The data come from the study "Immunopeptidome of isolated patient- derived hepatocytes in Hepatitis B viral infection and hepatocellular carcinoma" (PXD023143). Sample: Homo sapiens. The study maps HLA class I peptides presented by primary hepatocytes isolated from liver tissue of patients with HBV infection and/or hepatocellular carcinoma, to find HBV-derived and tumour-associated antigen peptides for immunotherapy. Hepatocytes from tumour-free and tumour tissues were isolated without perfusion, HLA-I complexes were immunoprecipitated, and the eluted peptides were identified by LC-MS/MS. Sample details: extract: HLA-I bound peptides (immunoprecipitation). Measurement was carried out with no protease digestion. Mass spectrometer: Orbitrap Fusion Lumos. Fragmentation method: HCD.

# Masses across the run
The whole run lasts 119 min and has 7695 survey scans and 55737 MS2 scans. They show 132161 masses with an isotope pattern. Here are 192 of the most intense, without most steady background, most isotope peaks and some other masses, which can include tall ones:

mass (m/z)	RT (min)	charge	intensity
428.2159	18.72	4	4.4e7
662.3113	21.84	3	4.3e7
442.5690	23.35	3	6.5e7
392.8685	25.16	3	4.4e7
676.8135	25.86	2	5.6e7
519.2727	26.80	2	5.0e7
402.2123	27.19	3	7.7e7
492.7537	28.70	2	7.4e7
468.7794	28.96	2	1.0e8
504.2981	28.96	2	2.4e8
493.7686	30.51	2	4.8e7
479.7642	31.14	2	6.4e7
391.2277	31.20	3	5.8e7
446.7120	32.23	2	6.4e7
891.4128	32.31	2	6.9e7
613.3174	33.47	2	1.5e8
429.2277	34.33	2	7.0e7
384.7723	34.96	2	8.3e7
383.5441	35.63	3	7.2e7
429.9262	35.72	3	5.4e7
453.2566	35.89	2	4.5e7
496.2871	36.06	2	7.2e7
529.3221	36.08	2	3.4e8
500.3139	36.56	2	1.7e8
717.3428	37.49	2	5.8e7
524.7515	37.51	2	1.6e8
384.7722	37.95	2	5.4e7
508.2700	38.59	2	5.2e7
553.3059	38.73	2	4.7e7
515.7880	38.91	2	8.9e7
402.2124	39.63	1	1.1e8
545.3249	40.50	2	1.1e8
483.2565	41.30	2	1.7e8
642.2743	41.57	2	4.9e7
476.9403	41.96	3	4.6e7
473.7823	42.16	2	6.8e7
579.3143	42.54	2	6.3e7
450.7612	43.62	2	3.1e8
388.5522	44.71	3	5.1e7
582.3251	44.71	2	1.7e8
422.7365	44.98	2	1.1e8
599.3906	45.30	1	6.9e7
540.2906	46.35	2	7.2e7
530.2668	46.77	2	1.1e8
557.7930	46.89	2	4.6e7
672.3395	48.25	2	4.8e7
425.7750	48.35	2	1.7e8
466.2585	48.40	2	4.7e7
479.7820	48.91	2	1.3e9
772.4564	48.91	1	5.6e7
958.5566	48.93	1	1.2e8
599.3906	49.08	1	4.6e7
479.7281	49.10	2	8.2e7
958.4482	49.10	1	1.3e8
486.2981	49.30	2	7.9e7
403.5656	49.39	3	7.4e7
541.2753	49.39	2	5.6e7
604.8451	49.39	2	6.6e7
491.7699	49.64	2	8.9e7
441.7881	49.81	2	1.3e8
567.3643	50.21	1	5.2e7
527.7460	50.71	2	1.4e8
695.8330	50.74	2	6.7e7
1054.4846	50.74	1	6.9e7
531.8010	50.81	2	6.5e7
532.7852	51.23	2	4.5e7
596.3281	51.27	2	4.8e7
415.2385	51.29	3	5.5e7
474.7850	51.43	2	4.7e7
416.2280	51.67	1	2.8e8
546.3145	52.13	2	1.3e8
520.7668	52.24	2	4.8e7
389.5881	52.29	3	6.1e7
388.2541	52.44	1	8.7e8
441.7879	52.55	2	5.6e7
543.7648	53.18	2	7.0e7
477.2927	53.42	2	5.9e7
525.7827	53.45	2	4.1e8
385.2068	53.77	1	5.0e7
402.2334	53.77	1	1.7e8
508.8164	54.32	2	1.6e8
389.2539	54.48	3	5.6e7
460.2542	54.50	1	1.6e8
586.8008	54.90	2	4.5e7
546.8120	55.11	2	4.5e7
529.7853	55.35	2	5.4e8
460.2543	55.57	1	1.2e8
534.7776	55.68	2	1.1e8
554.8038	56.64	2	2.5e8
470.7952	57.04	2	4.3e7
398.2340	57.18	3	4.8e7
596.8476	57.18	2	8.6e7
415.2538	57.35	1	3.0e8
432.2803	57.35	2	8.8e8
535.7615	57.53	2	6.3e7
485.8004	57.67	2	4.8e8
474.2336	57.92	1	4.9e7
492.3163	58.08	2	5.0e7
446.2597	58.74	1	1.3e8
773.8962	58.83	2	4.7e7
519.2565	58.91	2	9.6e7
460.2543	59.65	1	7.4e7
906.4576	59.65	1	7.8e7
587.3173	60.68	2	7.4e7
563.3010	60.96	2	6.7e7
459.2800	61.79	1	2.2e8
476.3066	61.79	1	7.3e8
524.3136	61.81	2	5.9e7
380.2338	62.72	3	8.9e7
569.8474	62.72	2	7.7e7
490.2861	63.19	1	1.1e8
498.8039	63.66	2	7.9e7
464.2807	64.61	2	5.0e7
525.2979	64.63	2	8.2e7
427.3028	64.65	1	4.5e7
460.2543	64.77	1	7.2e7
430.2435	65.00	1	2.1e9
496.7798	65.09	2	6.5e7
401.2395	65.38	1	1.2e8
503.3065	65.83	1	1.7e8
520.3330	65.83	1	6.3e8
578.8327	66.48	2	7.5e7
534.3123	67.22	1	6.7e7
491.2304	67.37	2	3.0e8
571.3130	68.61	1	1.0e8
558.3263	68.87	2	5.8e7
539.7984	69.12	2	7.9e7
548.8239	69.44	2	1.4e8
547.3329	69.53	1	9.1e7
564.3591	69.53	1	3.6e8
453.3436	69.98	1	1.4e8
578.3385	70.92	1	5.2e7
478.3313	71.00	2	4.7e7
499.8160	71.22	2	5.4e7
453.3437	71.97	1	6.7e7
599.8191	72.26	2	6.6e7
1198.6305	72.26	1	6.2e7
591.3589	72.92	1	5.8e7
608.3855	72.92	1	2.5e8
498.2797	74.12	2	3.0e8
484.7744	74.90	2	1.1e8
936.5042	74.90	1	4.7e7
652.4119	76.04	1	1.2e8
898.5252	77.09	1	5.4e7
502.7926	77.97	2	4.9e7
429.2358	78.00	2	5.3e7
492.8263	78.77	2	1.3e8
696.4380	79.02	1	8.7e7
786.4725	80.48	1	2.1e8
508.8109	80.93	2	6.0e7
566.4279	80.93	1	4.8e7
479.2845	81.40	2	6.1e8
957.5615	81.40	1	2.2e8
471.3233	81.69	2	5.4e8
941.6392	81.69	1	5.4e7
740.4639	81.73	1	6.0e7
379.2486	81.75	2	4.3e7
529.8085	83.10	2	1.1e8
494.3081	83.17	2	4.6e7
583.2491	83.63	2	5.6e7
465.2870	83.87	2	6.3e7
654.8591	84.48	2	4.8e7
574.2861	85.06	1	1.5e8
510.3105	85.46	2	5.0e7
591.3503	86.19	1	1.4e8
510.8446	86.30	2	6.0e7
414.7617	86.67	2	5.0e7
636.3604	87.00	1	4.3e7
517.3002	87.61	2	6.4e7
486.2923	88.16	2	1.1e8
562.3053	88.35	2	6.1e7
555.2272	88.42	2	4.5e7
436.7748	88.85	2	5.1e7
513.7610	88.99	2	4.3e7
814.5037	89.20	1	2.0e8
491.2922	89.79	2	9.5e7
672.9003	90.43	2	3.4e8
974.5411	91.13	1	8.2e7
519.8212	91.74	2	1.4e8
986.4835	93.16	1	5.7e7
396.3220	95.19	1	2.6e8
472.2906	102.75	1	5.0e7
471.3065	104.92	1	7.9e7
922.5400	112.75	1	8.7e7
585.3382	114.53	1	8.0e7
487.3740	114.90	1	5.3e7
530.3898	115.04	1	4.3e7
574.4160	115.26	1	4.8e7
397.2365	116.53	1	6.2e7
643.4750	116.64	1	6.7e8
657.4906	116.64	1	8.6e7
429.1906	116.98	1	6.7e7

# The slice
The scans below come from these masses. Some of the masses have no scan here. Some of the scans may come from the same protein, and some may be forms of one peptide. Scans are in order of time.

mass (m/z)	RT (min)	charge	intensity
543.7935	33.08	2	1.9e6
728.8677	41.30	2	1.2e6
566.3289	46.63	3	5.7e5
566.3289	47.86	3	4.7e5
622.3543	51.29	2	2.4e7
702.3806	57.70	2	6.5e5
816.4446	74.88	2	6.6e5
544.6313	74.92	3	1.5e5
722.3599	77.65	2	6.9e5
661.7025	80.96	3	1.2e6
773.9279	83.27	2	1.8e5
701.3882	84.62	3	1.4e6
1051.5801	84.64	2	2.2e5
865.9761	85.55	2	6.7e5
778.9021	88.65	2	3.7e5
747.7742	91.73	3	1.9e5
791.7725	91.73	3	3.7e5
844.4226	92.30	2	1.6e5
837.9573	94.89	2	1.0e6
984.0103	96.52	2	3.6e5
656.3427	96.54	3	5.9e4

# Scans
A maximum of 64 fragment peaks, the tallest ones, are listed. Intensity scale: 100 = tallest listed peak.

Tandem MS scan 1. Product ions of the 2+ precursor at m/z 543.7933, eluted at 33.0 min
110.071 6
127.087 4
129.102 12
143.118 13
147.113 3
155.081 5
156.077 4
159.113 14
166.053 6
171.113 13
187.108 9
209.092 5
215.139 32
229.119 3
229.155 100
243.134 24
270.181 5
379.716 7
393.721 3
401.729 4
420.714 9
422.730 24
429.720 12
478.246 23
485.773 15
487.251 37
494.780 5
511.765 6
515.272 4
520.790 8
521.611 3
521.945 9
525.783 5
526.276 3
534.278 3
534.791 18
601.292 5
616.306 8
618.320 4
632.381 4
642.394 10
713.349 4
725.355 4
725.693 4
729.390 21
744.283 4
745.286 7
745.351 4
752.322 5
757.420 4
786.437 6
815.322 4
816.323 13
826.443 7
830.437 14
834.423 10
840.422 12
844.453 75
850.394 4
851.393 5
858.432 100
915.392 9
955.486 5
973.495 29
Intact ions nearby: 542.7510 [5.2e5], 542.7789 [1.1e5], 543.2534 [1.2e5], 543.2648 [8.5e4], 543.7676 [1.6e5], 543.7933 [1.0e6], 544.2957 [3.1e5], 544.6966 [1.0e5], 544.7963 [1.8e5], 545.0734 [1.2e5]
Leading candidate: LESDRKEPL
Estimated probability: 99%
Source protein: Carbamoyl-phosphate synthase [ammonia], mitochondrial (CPS1, P31327)
Fragment ions:
mz,ion
215.14,a(2)
229.16,y(2)
243.13,b(2)
420.71,b(7)-H2O 2+
422.73,y(7) 2+
429.72,b(7) 2+
478.25,b(8) 2+
487.25,y(8) 2+
534.79,precursor-H2O 2+
601.29,b(5)
642.39,y(5)
729.39,b(6)
757.42,y(6)
826.44,y(7)-H2O
830.44,a(7)
840.42,b(7)-H2O
844.45,y(7)
858.43,b(7)
955.49,b(8)
973.50,y(8)

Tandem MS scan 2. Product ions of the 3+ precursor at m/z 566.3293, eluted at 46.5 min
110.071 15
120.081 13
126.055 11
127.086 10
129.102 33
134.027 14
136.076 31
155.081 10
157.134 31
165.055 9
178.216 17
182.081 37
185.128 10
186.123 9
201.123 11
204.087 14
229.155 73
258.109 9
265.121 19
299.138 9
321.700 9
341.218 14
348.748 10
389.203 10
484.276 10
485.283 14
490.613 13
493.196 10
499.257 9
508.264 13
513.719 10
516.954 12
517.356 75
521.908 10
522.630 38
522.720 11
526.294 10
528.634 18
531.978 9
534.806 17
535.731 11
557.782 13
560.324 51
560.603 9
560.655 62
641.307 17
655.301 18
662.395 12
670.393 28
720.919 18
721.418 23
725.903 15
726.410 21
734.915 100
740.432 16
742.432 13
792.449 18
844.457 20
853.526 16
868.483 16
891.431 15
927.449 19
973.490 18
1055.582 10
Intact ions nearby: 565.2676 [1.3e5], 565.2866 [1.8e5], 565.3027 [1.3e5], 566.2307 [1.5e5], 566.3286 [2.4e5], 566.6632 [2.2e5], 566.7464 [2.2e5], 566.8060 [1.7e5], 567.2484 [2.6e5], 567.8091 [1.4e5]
Relative to scan 1, this peptide measures about 610.39 Da heavier. Shared peaks include that scan's y(2), y(7) and y(8). Shifted by that mass, divided by the ion's charge: scan 1's b(2) to 853.53 (b(7) here), b(7) 2+ to 734.92 (b(12) 2+ here).
Leading candidate: NVRKILESDRKEPL
Estimated probability: 90%
Source protein: Carbamoyl-phosphate synthase [ammonia], mitochondrial (CPS1, P31327)
Fragment ions:
mz,ion
186.12,a(2)
229.16,y(2)
321.70,y(5) 2+
560.32,precursor-H2O 3+
560.66,precursor-NH3 3+
670.39,b(11) 2+
725.90,b(12)-H2O 2+
726.41,b(12)-H2O 2+ iso1
734.92,b(12) 2+
742.43,y(12) 2+
844.46,y(7)
853.53,b(7)
973.49,y(8)
1055.58,b(9)

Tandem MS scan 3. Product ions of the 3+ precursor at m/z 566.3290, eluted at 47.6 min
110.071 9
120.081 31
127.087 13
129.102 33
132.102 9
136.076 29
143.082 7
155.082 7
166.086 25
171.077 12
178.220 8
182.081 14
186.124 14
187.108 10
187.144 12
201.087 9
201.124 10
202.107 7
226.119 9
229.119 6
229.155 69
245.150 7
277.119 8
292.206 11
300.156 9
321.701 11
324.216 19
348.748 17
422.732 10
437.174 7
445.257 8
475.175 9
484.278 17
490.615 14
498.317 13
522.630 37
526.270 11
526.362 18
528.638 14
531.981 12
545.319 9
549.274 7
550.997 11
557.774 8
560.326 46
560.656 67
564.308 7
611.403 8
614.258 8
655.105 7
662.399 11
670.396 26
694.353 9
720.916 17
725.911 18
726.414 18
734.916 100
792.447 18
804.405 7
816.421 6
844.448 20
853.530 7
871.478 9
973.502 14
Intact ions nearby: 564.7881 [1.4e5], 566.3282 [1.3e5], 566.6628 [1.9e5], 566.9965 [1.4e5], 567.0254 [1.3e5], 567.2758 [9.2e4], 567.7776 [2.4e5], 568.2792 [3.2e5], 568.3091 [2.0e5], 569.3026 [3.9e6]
The same precursor as scan 2. Recurring here: scan 2's b(7), b(11) 2+, b(12) 2+, y(2), y(5) 2+, y(7) and y(8).
Leading candidate: NVRKILESDRKEPL
Estimated probability: 99%
Source protein: Carbamoyl-phosphate synthase [ammonia], mitochondrial (CPS1, P31327)
Fragment ions:
mz,ion
132.10,y(1)
186.12,a(2)
229.16,y(2)
321.70,y(5) 2+
422.73,y(7) 2+
498.32,b(4)
560.33,precursor-H2O 3+
560.66,precursor-NH3 3+
611.40,b(5)
670.40,b(11) 2+
725.91,b(12)-H2O 2+
726.41,b(12)-NH3 2+
734.92,b(12) 2+
844.45,y(7)
853.53,b(7)
973.50,y(8)

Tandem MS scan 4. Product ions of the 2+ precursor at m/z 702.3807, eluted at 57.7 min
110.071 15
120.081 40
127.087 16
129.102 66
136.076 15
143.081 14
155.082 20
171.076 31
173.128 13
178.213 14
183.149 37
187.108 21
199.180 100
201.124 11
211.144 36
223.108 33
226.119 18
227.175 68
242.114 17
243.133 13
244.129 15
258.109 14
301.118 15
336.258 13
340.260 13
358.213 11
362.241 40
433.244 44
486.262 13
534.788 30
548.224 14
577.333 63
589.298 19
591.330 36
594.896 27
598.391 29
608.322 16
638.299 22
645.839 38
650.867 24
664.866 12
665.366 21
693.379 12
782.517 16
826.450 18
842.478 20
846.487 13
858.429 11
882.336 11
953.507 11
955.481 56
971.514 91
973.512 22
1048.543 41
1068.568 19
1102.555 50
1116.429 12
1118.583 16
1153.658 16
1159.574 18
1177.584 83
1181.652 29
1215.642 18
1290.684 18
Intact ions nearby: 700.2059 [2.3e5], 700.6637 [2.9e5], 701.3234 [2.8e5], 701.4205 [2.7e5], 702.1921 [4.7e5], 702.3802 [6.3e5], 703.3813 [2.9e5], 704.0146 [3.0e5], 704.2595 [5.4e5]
Leading candidate: ILESDRKEPLFG
Estimated probability: 99%
Source protein: Carbamoyl-phosphate synthase [ammonia], mitochondrial (CPS1, P31327)
Fragment ions:
mz,ion
120.08,imm. F
183.15,int PL-CO
199.18,a(2)
211.14,int PL
223.11,y(2)
227.18,b(2)
243.13,int LE
358.21,int PLF
433.24,y(4)
486.26,b(8) 2+
534.79,b(9) 2+
589.30,y(10) 2+
591.33,b(10) 2+
645.84,y(11) 2+
664.87,b(11) 2+
693.38,precursor-H2O 2+
842.48,b(7)
846.49,y(7)
953.51,b(8)-H2O
971.51,b(8)
1048.54,y(9)
1068.57,b(9)
1153.66,a(10)
1159.57,y(10)-H2O
1177.58,y(10)
1181.65,b(10)

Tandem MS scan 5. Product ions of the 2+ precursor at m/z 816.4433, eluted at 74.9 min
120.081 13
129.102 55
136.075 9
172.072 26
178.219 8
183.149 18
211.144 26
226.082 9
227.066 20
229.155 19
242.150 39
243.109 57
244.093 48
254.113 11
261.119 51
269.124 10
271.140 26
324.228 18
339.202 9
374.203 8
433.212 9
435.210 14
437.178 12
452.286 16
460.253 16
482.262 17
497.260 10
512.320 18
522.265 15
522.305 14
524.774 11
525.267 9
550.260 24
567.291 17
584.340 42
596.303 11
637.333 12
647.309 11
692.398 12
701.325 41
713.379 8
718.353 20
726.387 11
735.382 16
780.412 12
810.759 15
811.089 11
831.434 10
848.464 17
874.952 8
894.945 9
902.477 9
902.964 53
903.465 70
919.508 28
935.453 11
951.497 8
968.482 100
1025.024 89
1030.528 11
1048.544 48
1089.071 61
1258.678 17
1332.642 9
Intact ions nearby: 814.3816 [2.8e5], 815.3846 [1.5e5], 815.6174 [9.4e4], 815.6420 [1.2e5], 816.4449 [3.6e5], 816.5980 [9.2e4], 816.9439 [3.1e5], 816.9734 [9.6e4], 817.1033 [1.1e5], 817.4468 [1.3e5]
Leading candidate: IAGGPGNPALAEPLIQN
Estimated probability: 99%
Source protein: Carbamoyl-phosphate synthase [ammonia], mitochondrial (CPS1, P31327)
Fragment ions:
mz,ion
242.15,b(3)
243.11,y(2)-H2O
244.09,y(2)-NH3
261.12,y(2)
269.12,int PGN
324.23,int PLI
374.20,y(3)
452.29,int PLIQ
482.26,int PALAE
550.26,b(7)-NH3
567.29,b(7)
584.34,y(5)
647.31,b(8)-NH3
713.38,y(6)
718.35,b(9)-NH3
735.38,b(9)
831.43,b(10)-NH3
848.46,b(10)
902.48,b(11)-NH3
919.51,b(11)
1030.53,b(12)-H2O
1048.54,b(12)
1258.68,b(14)
Probably mixed in: NGVKIMGTSPLQIDRAEDRSIF (3+), giving b(2) 172.07, b(3) 271.14, b(5) 512.32, y(4) 522.31, y(5) 637.33

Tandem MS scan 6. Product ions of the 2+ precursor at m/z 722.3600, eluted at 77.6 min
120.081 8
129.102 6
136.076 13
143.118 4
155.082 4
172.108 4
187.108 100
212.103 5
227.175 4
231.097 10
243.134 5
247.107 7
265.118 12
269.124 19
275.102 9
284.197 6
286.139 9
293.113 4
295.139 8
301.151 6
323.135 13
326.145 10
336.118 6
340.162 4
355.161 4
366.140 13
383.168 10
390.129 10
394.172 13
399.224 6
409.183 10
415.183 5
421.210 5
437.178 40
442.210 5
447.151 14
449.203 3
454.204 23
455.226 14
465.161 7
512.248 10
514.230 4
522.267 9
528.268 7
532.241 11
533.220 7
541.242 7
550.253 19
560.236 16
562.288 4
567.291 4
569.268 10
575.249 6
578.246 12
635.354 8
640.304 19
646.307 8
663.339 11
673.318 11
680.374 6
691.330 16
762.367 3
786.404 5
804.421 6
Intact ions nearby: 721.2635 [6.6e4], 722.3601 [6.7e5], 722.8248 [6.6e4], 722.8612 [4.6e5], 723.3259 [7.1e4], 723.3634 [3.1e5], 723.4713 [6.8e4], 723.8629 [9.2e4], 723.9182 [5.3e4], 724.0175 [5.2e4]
Leading candidate: EYDGILIAGGPGNPA
Estimated probability: 99%
Source protein: Carbamoyl-phosphate synthase [ammonia], mitochondrial (CPS1, P31327)
Fragment ions:
mz,ion
136.08,imm. Y
155.08,int GP
187.11,y(2)
212.10,int NP
227.18,int IL
265.12,a(2)
269.12,int PGN
275.10,b(2)-H2O
284.20,int GIL
286.14,int DGI
293.11,b(2)
301.15,y(3)
326.15,int GPGN
336.12,int YDG
340.16,y(4)-H2O
390.13,b(3)-H2O
399.22,int DGIL
447.15,b(4)-H2O
449.20,int YDGI
455.23,y(5)
465.16,b(4)
512.25,y(6)
550.25,a(5)
560.24,b(5)-H2O
569.27,y(7)
578.25,b(5)
640.30,y(8)
663.34,a(6)
673.32,b(6)-H2O
691.33,b(6)
786.40,b(7)-H2O
804.42,b(7)

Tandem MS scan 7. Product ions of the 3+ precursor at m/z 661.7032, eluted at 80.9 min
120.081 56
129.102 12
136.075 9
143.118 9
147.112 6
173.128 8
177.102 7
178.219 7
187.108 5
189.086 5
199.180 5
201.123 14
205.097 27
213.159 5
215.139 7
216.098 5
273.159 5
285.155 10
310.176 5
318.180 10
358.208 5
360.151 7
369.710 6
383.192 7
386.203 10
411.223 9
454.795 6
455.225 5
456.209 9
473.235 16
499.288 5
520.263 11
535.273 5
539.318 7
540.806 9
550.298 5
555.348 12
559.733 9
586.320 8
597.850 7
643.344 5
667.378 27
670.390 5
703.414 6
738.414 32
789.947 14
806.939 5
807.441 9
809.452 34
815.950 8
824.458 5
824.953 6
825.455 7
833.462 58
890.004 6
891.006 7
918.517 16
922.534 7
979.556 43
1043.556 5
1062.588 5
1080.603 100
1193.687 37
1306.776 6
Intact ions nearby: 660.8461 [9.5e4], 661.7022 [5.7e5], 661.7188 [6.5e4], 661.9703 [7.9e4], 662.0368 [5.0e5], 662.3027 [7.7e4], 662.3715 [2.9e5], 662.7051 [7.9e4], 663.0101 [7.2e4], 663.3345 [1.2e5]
Leading candidate: FGISTGNLITGLAAGAKTYK
Estimated probability: 99%
Source protein: Carbamoyl-phosphate synthase [ammonia], mitochondrial (CPS1, P31327)
Fragment ions:
mz,ion
120.08,imm. F
129.10,y(1)-H2O
136.08,imm. Y
147.11,y(1)
173.13,int IS-CO
177.10,a(2)
189.09,int ST
201.12,int IS
205.10,b(2)
215.14,int IT
285.16,int GNL
310.18,y(2)
318.18,b(3)
358.21,int GAKT
360.15,int STGN
369.71,y(7) 2+
386.20,int TGNL
411.22,y(3)
539.32,y(4)
540.81,y(11) 2+
667.38,y(6)
738.41,y(7)
789.95,y(16) 2+
809.45,y(8)
824.46,y(17)-H2O 2+
824.95,y(17)-NH3 2+
825.46,y(17)-NH3 2+ iso1
833.46,y(17) 2+
890.00,y(18) 2+
918.52,y(19) 2+
922.53,y(9)
979.56,y(10)
1043.56,b(11)-H2O
1062.59,y(11)-H2O
1080.60,y(11)
1193.69,y(12)
1306.78,y(13)

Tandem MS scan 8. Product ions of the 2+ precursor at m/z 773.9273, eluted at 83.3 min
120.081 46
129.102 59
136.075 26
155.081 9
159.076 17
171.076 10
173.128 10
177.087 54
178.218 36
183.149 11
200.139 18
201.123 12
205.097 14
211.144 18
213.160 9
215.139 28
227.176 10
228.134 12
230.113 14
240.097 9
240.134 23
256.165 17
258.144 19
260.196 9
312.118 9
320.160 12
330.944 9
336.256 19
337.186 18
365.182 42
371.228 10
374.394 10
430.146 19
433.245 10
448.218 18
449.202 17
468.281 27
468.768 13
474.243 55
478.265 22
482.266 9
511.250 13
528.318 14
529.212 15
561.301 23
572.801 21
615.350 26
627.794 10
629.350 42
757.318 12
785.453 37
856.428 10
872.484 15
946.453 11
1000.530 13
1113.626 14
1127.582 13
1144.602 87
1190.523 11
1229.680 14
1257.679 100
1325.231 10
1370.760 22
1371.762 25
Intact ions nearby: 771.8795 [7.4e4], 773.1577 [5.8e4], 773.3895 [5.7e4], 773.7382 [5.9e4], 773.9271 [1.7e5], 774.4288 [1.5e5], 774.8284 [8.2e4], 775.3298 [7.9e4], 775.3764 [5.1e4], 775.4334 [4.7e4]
Leading candidate: KEPLFGISTGNLITG
Estimated probability: 99%
Source protein: Carbamoyl-phosphate synthase [ammonia], mitochondrial (CPS1, P31327)
Fragment ions:
mz,ion
120.08,imm. F
159.08,y(2)-H2O
173.13,int IS-CO
177.09,y(2)
183.15,int PL-CO
200.14,int NL-CO
201.12,int IS
205.10,int FG
211.14,int PL
215.14,int IT
227.18,int LI
228.13,int NL
240.13,b(2)-H2O
258.14,b(2)
337.19,b(3)-H2O
468.28,b(4)
478.27,b(9)-H2O 2+
528.32,int PLFGI
572.80,b(11) 2+
615.35,b(5)
629.35,b(12) 2+
785.45,b(7)
872.48,b(8)
1144.60,b(11)
1229.68,a(12)
1257.68,b(12)
1370.76,b(13)
1371.76,b(13) iso1

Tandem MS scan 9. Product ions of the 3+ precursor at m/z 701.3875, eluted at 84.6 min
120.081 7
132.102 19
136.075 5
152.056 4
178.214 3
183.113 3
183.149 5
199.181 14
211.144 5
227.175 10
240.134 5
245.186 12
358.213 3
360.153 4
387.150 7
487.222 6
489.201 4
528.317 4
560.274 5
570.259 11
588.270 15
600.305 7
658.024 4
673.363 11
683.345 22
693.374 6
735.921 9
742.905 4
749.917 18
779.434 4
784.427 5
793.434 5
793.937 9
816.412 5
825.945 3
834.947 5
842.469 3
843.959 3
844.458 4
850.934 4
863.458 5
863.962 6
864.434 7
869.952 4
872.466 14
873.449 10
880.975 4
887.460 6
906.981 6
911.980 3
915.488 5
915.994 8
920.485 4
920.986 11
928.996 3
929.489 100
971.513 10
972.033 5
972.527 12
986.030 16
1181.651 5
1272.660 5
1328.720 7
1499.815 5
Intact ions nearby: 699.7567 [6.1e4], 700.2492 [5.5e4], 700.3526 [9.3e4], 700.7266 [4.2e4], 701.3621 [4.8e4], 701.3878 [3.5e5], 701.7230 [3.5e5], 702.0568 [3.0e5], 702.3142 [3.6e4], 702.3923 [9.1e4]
Compared with scan 4, the neutral mass is about 698.39 Da heavier. Shared peaks include scan 4's b(2), b(7), b(8) and b(10).
Leading candidate: ILESDRKEPLFGISTGNLI
Estimated probability: 99%
Source protein: Carbamoyl-phosphate synthase [ammonia], mitochondrial (CPS1, P31327)
Fragment ions:
mz,ion
120.08,imm. F
132.10,y(1)
183.15,int PL-CO
199.18,a(2)
211.14,int PL
227.18,b(2)
245.19,y(2)
358.21,int PLF
360.15,int STGN
528.32,int PLFGI
693.37,b(12) 2+
749.92,b(13) 2+
784.43,b(14)-H2O 2+
793.43,b(14) 2+
793.94,b(14) 2+ iso1
834.95,b(15)-H2O 2+
842.47,b(7)
843.96,b(15) 2+
844.46,b(15) 2+ iso1
863.46,b(16)-H2O 2+
863.96,b(16)-NH3 2+
872.47,b(16) 2+
920.49,b(17)-H2O 2+
929.49,b(17) 2+
971.51,b(8)
986.03,b(18) 2+
1181.65,b(10)
1328.72,b(11)

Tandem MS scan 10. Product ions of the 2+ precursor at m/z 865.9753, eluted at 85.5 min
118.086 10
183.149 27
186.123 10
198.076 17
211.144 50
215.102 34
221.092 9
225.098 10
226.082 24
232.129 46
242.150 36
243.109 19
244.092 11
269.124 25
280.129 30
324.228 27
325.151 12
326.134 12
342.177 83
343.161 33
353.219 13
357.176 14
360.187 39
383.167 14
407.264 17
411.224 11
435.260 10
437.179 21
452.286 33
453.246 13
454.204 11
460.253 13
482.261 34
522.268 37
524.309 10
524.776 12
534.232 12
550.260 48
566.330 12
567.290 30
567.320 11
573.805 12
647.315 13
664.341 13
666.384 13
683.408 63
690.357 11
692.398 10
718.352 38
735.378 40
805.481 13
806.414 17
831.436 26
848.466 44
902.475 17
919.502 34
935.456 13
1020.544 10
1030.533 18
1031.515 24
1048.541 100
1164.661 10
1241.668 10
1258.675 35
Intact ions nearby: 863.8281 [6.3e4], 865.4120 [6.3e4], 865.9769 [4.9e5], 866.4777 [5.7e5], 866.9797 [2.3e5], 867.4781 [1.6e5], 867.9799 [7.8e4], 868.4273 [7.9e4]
Against scan 5, this peptide measures about 99.06 Da heavier. The peaks in common include that scan's b(3), b(7), b(9), b(10), b(11), b(12) and b(14). Shifted by that mass: that scan's y(2) to 360.19 (y(3) here), y(5) to 683.41 (y(6) here).
Leading candidate: IAGGPGNPALAEPLIQNV
Estimated probability: 99%
Source protein: Carbamoyl-phosphate synthase [ammonia], mitochondrial (CPS1, P31327)
Fragment ions:
mz,ion
118.09,y(1)
183.15,int PL-CO
211.14,int PL
215.10,y(2)-NH3
232.13,y(2)
242.15,b(3)
243.11,int QN
269.12,int PGN
324.23,int PLI
342.18,y(3)-H2O
343.16,y(3)-NH3
353.22,int PALA
360.19,y(3)
411.22,int LAEP
452.29,int PLIQ
453.25,b(6)
482.26,int PALAE
550.26,b(7)-NH3
566.33,int PLIQN
567.29,b(7)
647.32,b(8)-NH3
664.34,b(8)
666.38,y(6)-NH3
683.41,y(6)
718.35,b(9)-NH3
735.38,b(9)
831.44,b(10)-NH3
848.47,b(10)
902.48,b(11)-NH3
919.50,b(11)
1020.54,a(12)
1030.53,b(12)-H2O
1031.52,b(12)-NH3
1048.54,b(12)
1164.66,y(11)
1258.68,b(14)

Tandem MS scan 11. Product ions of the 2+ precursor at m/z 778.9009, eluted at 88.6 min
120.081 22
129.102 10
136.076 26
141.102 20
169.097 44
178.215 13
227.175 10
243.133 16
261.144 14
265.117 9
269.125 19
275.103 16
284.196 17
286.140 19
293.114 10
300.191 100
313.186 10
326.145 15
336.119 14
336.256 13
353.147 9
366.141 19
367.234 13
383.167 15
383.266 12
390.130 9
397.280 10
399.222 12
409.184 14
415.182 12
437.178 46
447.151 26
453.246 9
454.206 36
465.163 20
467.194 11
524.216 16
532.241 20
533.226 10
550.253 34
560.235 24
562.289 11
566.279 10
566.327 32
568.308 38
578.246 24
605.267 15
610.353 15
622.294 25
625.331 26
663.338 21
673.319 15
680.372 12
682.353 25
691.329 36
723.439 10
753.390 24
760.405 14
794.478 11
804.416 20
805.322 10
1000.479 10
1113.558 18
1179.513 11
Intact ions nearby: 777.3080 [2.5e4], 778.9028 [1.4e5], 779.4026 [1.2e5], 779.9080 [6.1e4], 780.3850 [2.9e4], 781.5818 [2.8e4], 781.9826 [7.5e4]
Compared with scan 6, this peptide measures about 113.08 Da heavier. The peaks in common include scan 6's b(2), b(4), b(5), b(6) and b(7). Moved by the same mass: that scan's y(2) to 300.19 (y(3) here), y(5) to 568.31 (y(6) here), y(6) to 625.33 (y(7) here), y(7) to 682.35 (y(8) here), y(8) to 753.39 (y(9) here).
Leading candidate: EYDGILIAGGPGNPAL
Estimated probability: 99%
Source protein: Carbamoyl-phosphate synthase [ammonia], mitochondrial (CPS1, P31327)
Fragment ions:
mz,ion
136.08,imm. Y
265.12,a(2)
269.13,int PGN
275.10,b(2)-H2O
284.20,int GIL
286.14,int DGI
293.11,b(2)
300.19,y(3)
326.15,int GPGN
336.12,int YDG
390.13,b(3)-H2O
397.28,int GILI
399.22,int DGIL
447.15,b(4)-H2O
465.16,b(4)
550.25,a(5)
560.24,b(5)-H2O
568.31,y(6)
578.25,b(5)
625.33,y(7)
663.34,a(6)
673.32,b(6)-H2O
682.35,y(8)
691.33,b(6)
753.39,y(9)
804.42,b(7)

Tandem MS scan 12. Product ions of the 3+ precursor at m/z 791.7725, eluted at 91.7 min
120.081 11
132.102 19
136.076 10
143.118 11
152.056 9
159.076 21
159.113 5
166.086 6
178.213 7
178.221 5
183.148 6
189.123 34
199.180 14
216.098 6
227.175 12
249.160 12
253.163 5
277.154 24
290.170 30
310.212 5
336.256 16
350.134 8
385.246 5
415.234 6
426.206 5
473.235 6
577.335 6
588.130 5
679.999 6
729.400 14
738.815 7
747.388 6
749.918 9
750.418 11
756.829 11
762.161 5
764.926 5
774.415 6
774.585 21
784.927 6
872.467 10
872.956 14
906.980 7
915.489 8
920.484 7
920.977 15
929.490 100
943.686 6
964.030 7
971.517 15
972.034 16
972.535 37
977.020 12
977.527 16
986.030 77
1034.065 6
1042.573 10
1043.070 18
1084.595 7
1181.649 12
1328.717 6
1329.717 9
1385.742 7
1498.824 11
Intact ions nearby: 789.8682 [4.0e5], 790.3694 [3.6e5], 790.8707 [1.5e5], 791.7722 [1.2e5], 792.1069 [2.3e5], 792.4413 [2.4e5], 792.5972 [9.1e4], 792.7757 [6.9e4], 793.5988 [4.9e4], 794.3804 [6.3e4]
Compared with scan 9, the neutral mass is about 271.15 Da heavier. Recurring here: scan 9's b(8), b(10), b(11), b(13) 2+, b(16) 2+, b(17) 2+, b(18) 2+ and y(1).
Leading candidate: ILESDRKEPLFGISTGNLITGL
Estimated probability: 99%
Source protein: Carbamoyl-phosphate synthase [ammonia], mitochondrial (CPS1, P31327)
Fragment ions:
mz,ion
120.08,imm. F
132.10,y(1)
159.08,int TG
189.12,y(2)
199.18,a(2)
227.18,b(2)
290.17,y(3)
385.25,y(4)-H2O
415.23,int PLFG
749.92,b(13) 2+
750.42,b(13) 2+ iso1
872.47,b(16) 2+
920.48,b(17)-H2O 2+
920.98,b(17)-NH3 2+
929.49,b(17) 2+
971.52,b(8)
977.02,b(18)-H2O 2+
977.53,b(18)-NH3 2+
986.03,b(18) 2+
1034.07,b(19)-NH3 2+
1042.57,b(19) 2+
1043.07,b(19) 2+ iso1
1181.65,b(10)
1328.72,b(11)
1329.72,b(11) iso1
1385.74,b(12)
1498.82,b(13)

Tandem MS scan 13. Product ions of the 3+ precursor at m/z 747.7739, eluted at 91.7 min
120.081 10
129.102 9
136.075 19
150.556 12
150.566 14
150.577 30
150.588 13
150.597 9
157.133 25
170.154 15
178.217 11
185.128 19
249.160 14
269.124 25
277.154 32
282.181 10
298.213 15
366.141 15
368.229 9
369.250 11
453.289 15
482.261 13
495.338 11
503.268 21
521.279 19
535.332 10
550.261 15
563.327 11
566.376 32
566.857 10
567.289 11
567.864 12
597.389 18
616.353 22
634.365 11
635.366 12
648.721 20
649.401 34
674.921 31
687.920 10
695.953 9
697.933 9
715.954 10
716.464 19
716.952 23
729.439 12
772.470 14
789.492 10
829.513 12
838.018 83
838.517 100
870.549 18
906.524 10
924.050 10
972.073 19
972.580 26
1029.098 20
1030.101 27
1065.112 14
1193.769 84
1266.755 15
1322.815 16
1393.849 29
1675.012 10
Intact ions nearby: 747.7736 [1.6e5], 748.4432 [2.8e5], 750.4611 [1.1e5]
Compared with scan 10, the neutral mass is about 510.36 Da heavier. Shared peaks include that scan's b(7). Shifted by that mass: scan 10's y(3) to 870.55 (y(7) here), y(6) to 1193.77 (y(10) here), y(11) to 1675.01 (y(15) here).
Leading candidate: IAGGPGNPALAEPLIQNVRKIL
Estimated probability: 90%
Source protein: Carbamoyl-phosphate synthase [ammonia], mitochondrial (CPS1, P31327)
Fragment ions:
mz,ion
157.13,a(2)
185.13,b(2)
269.12,int PGN
282.18,int PAL
482.26,int PALAE
550.26,b(7)-NH3
567.29,b(7)
597.39,y(10) 2+
789.49,y(14) 2+
829.51,y(15)-NH3 2+
838.02,y(15) 2+
838.52,y(15) 2+ iso1
870.55,y(7)
972.07,y(18) 2+
972.58,y(18) 2+ iso1
1029.10,y(20) 2+
1193.77,y(10)
1322.82,y(11)
1393.85,y(12)
1675.01,y(15)

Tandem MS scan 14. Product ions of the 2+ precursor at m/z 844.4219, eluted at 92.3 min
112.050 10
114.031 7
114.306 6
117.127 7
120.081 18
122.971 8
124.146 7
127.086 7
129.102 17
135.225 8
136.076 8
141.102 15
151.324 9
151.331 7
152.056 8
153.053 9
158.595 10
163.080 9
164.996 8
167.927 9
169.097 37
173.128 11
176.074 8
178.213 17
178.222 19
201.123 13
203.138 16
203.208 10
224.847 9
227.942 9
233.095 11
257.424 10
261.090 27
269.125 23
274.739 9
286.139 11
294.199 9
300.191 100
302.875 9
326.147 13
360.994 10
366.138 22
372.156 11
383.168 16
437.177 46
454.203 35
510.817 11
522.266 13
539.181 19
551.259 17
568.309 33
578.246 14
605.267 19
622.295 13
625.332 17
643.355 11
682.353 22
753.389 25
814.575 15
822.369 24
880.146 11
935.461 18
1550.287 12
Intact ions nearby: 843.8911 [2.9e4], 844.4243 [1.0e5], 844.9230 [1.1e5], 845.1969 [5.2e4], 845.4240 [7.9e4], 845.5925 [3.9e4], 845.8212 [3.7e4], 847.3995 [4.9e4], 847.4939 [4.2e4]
Against scan 11, this peptide measures about 131.04 Da heavier. The peaks in common include that scan's y(3), y(6), y(7), y(8) and y(9). Shifted by that mass: scan 11's b(6) to 822.37 (b(7) here), b(7) to 935.46 (b(8) here).
Leading candidate: MEYDGILIAGGPGNPAL
Estimated probability: 99%
Source protein: Carbamoyl-phosphate synthase [ammonia], mitochondrial (CPS1, P31327)
Fragment ions:
mz,ion
136.08,imm. Y
203.14,y(2)
233.10,a(2)
261.09,b(2)
269.13,int PGN
286.14,int DGI
300.19,y(3)
326.15,int GPGN
539.18,b(4)
568.31,y(6)
625.33,y(7)
682.35,y(8)
753.39,y(9)
822.37,b(7)
935.46,b(8)

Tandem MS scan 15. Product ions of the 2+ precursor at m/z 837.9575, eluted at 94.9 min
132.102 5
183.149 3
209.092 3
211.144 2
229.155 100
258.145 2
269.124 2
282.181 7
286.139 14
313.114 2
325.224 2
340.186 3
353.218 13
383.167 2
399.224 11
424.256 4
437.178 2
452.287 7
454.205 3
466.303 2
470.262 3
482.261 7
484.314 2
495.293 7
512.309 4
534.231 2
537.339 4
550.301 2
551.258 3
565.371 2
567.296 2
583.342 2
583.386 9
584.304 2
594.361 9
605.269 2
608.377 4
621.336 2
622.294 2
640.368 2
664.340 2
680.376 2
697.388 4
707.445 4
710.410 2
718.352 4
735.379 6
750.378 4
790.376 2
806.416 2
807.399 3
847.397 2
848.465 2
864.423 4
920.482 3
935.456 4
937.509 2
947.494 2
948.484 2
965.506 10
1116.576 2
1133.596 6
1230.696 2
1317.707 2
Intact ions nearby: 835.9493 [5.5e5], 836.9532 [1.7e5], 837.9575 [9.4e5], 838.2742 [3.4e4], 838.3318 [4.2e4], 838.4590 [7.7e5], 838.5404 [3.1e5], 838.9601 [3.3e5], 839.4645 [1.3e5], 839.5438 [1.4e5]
Leading candidate: DGILIAGGPGNPALAEPL
Estimated probability: 99%
Source protein: Carbamoyl-phosphate synthase [ammonia], mitochondrial (CPS1, P31327)
Fragment ions:
mz,ion
132.10,y(1)
211.14,y(2)-H2O
229.16,y(2)
258.15,a(3)
269.12,int PGN
282.18,int PAL
286.14,b(3)
340.19,y(3)-H2O
353.22,int PALA
399.22,b(4)
482.26,int PALAE
484.31,a(5)
512.31,b(5)
550.30,int PGNPAL
583.34,b(6)
640.37,b(7)
697.39,b(8)
710.41,y(7)
937.51,a(11)
947.49,b(11)-H2O
948.48,b(11)-NH3
965.51,b(11)
1116.58,b(13)-NH3
1133.60,b(13)
1317.71,b(15)

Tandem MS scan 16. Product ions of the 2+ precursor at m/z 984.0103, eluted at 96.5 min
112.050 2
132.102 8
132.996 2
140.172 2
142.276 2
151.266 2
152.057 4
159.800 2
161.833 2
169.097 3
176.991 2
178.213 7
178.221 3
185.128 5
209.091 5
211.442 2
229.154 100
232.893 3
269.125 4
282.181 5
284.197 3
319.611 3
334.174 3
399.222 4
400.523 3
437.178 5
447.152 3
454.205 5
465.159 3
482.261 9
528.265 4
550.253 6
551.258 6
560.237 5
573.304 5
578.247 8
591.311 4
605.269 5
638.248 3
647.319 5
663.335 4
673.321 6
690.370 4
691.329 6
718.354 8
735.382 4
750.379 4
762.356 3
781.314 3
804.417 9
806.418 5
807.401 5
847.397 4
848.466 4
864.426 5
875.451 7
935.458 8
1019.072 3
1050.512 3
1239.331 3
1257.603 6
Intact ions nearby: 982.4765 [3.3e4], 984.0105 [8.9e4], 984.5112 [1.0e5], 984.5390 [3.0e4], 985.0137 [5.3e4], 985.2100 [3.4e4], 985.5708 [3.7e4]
Compared with scan 15, the neutral mass is about 292.11 Da heavier. Shared peaks include that scan's y(1) and y(2). Moved by the same mass: scan 15's b(3) to 578.25 (b(5) here), b(4) to 691.33 (b(6) here), b(5) to 804.42 (b(7) here), b(6) to 875.45 (b(8) here), b(11) to 1257.60 (b(13) here).
Leading candidate: EYDGILIAGGPGNPALAEPL
Estimated probability: 90%
Source protein: Carbamoyl-phosphate synthase [ammonia], mitochondrial (CPS1, P31327)
Fragment ions:
mz,ion
132.10,y(1)
169.10,int PA
185.13,int IA
229.15,y(2)
269.13,int PGN
282.18,int PAL
284.20,int GIL
399.22,int DGIL
447.15,b(4)-H2O
465.16,b(4)
482.26,int PALAE
550.25,a(5)
560.24,b(5)-H2O
578.25,b(5)
663.34,a(6)
673.32,b(6)-H2O
691.33,b(6)
804.42,b(7)
875.45,b(8)
1257.60,b(13)

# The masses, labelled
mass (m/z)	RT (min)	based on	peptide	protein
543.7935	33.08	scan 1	LESDRKEPL	CPS1
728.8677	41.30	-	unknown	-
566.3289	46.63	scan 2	NVRKILESDRKEPL	CPS1
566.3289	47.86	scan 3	NVRKILESDRKEPL	CPS1
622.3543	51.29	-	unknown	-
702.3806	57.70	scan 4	ILESDRKEPLFG	CPS1
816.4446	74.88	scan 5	IAGGPGNPALAEPLIQN	CPS1
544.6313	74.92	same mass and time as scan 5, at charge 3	IAGGPGNPALAEPLIQN	CPS1
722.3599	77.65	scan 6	EYDGILIAGGPGNPA	CPS1
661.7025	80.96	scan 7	FGISTGNLITGLAAGAKTYK	CPS1
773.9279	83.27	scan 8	KEPLFGISTGNLITG	CPS1
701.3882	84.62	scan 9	ILESDRKEPLFGISTGNLI	CPS1
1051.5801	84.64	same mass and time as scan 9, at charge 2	ILESDRKEPLFGISTGNLI	CPS1
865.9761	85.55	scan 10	IAGGPGNPALAEPLIQNV	CPS1
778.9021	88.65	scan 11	EYDGILIAGGPGNPAL	CPS1
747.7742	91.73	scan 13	IAGGPGNPALAEPLIQNVRKIL	CPS1
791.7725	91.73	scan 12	ILESDRKEPLFGISTGNLITGL	CPS1
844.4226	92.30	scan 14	MEYDGILIAGGPGNPAL	CPS1
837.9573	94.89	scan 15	DGILIAGGPGNPALAEPL	CPS1
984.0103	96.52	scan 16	EYDGILIAGGPGNPALAEPL	CPS1
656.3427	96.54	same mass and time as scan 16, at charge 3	EYDGILIAGGPGNPALAEPL	CPS1

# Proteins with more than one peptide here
- Scans 1, 2, 3, 4, 5, 6, 7, 8, 9, 10, 11, 12, 13, 14, 15 and 16: 15 peptides of Carbamoyl-phosphate synthase [ammonia], mitochondrial (CPS1, P31327). These scans cover residues 254-310 of its 1500 residues.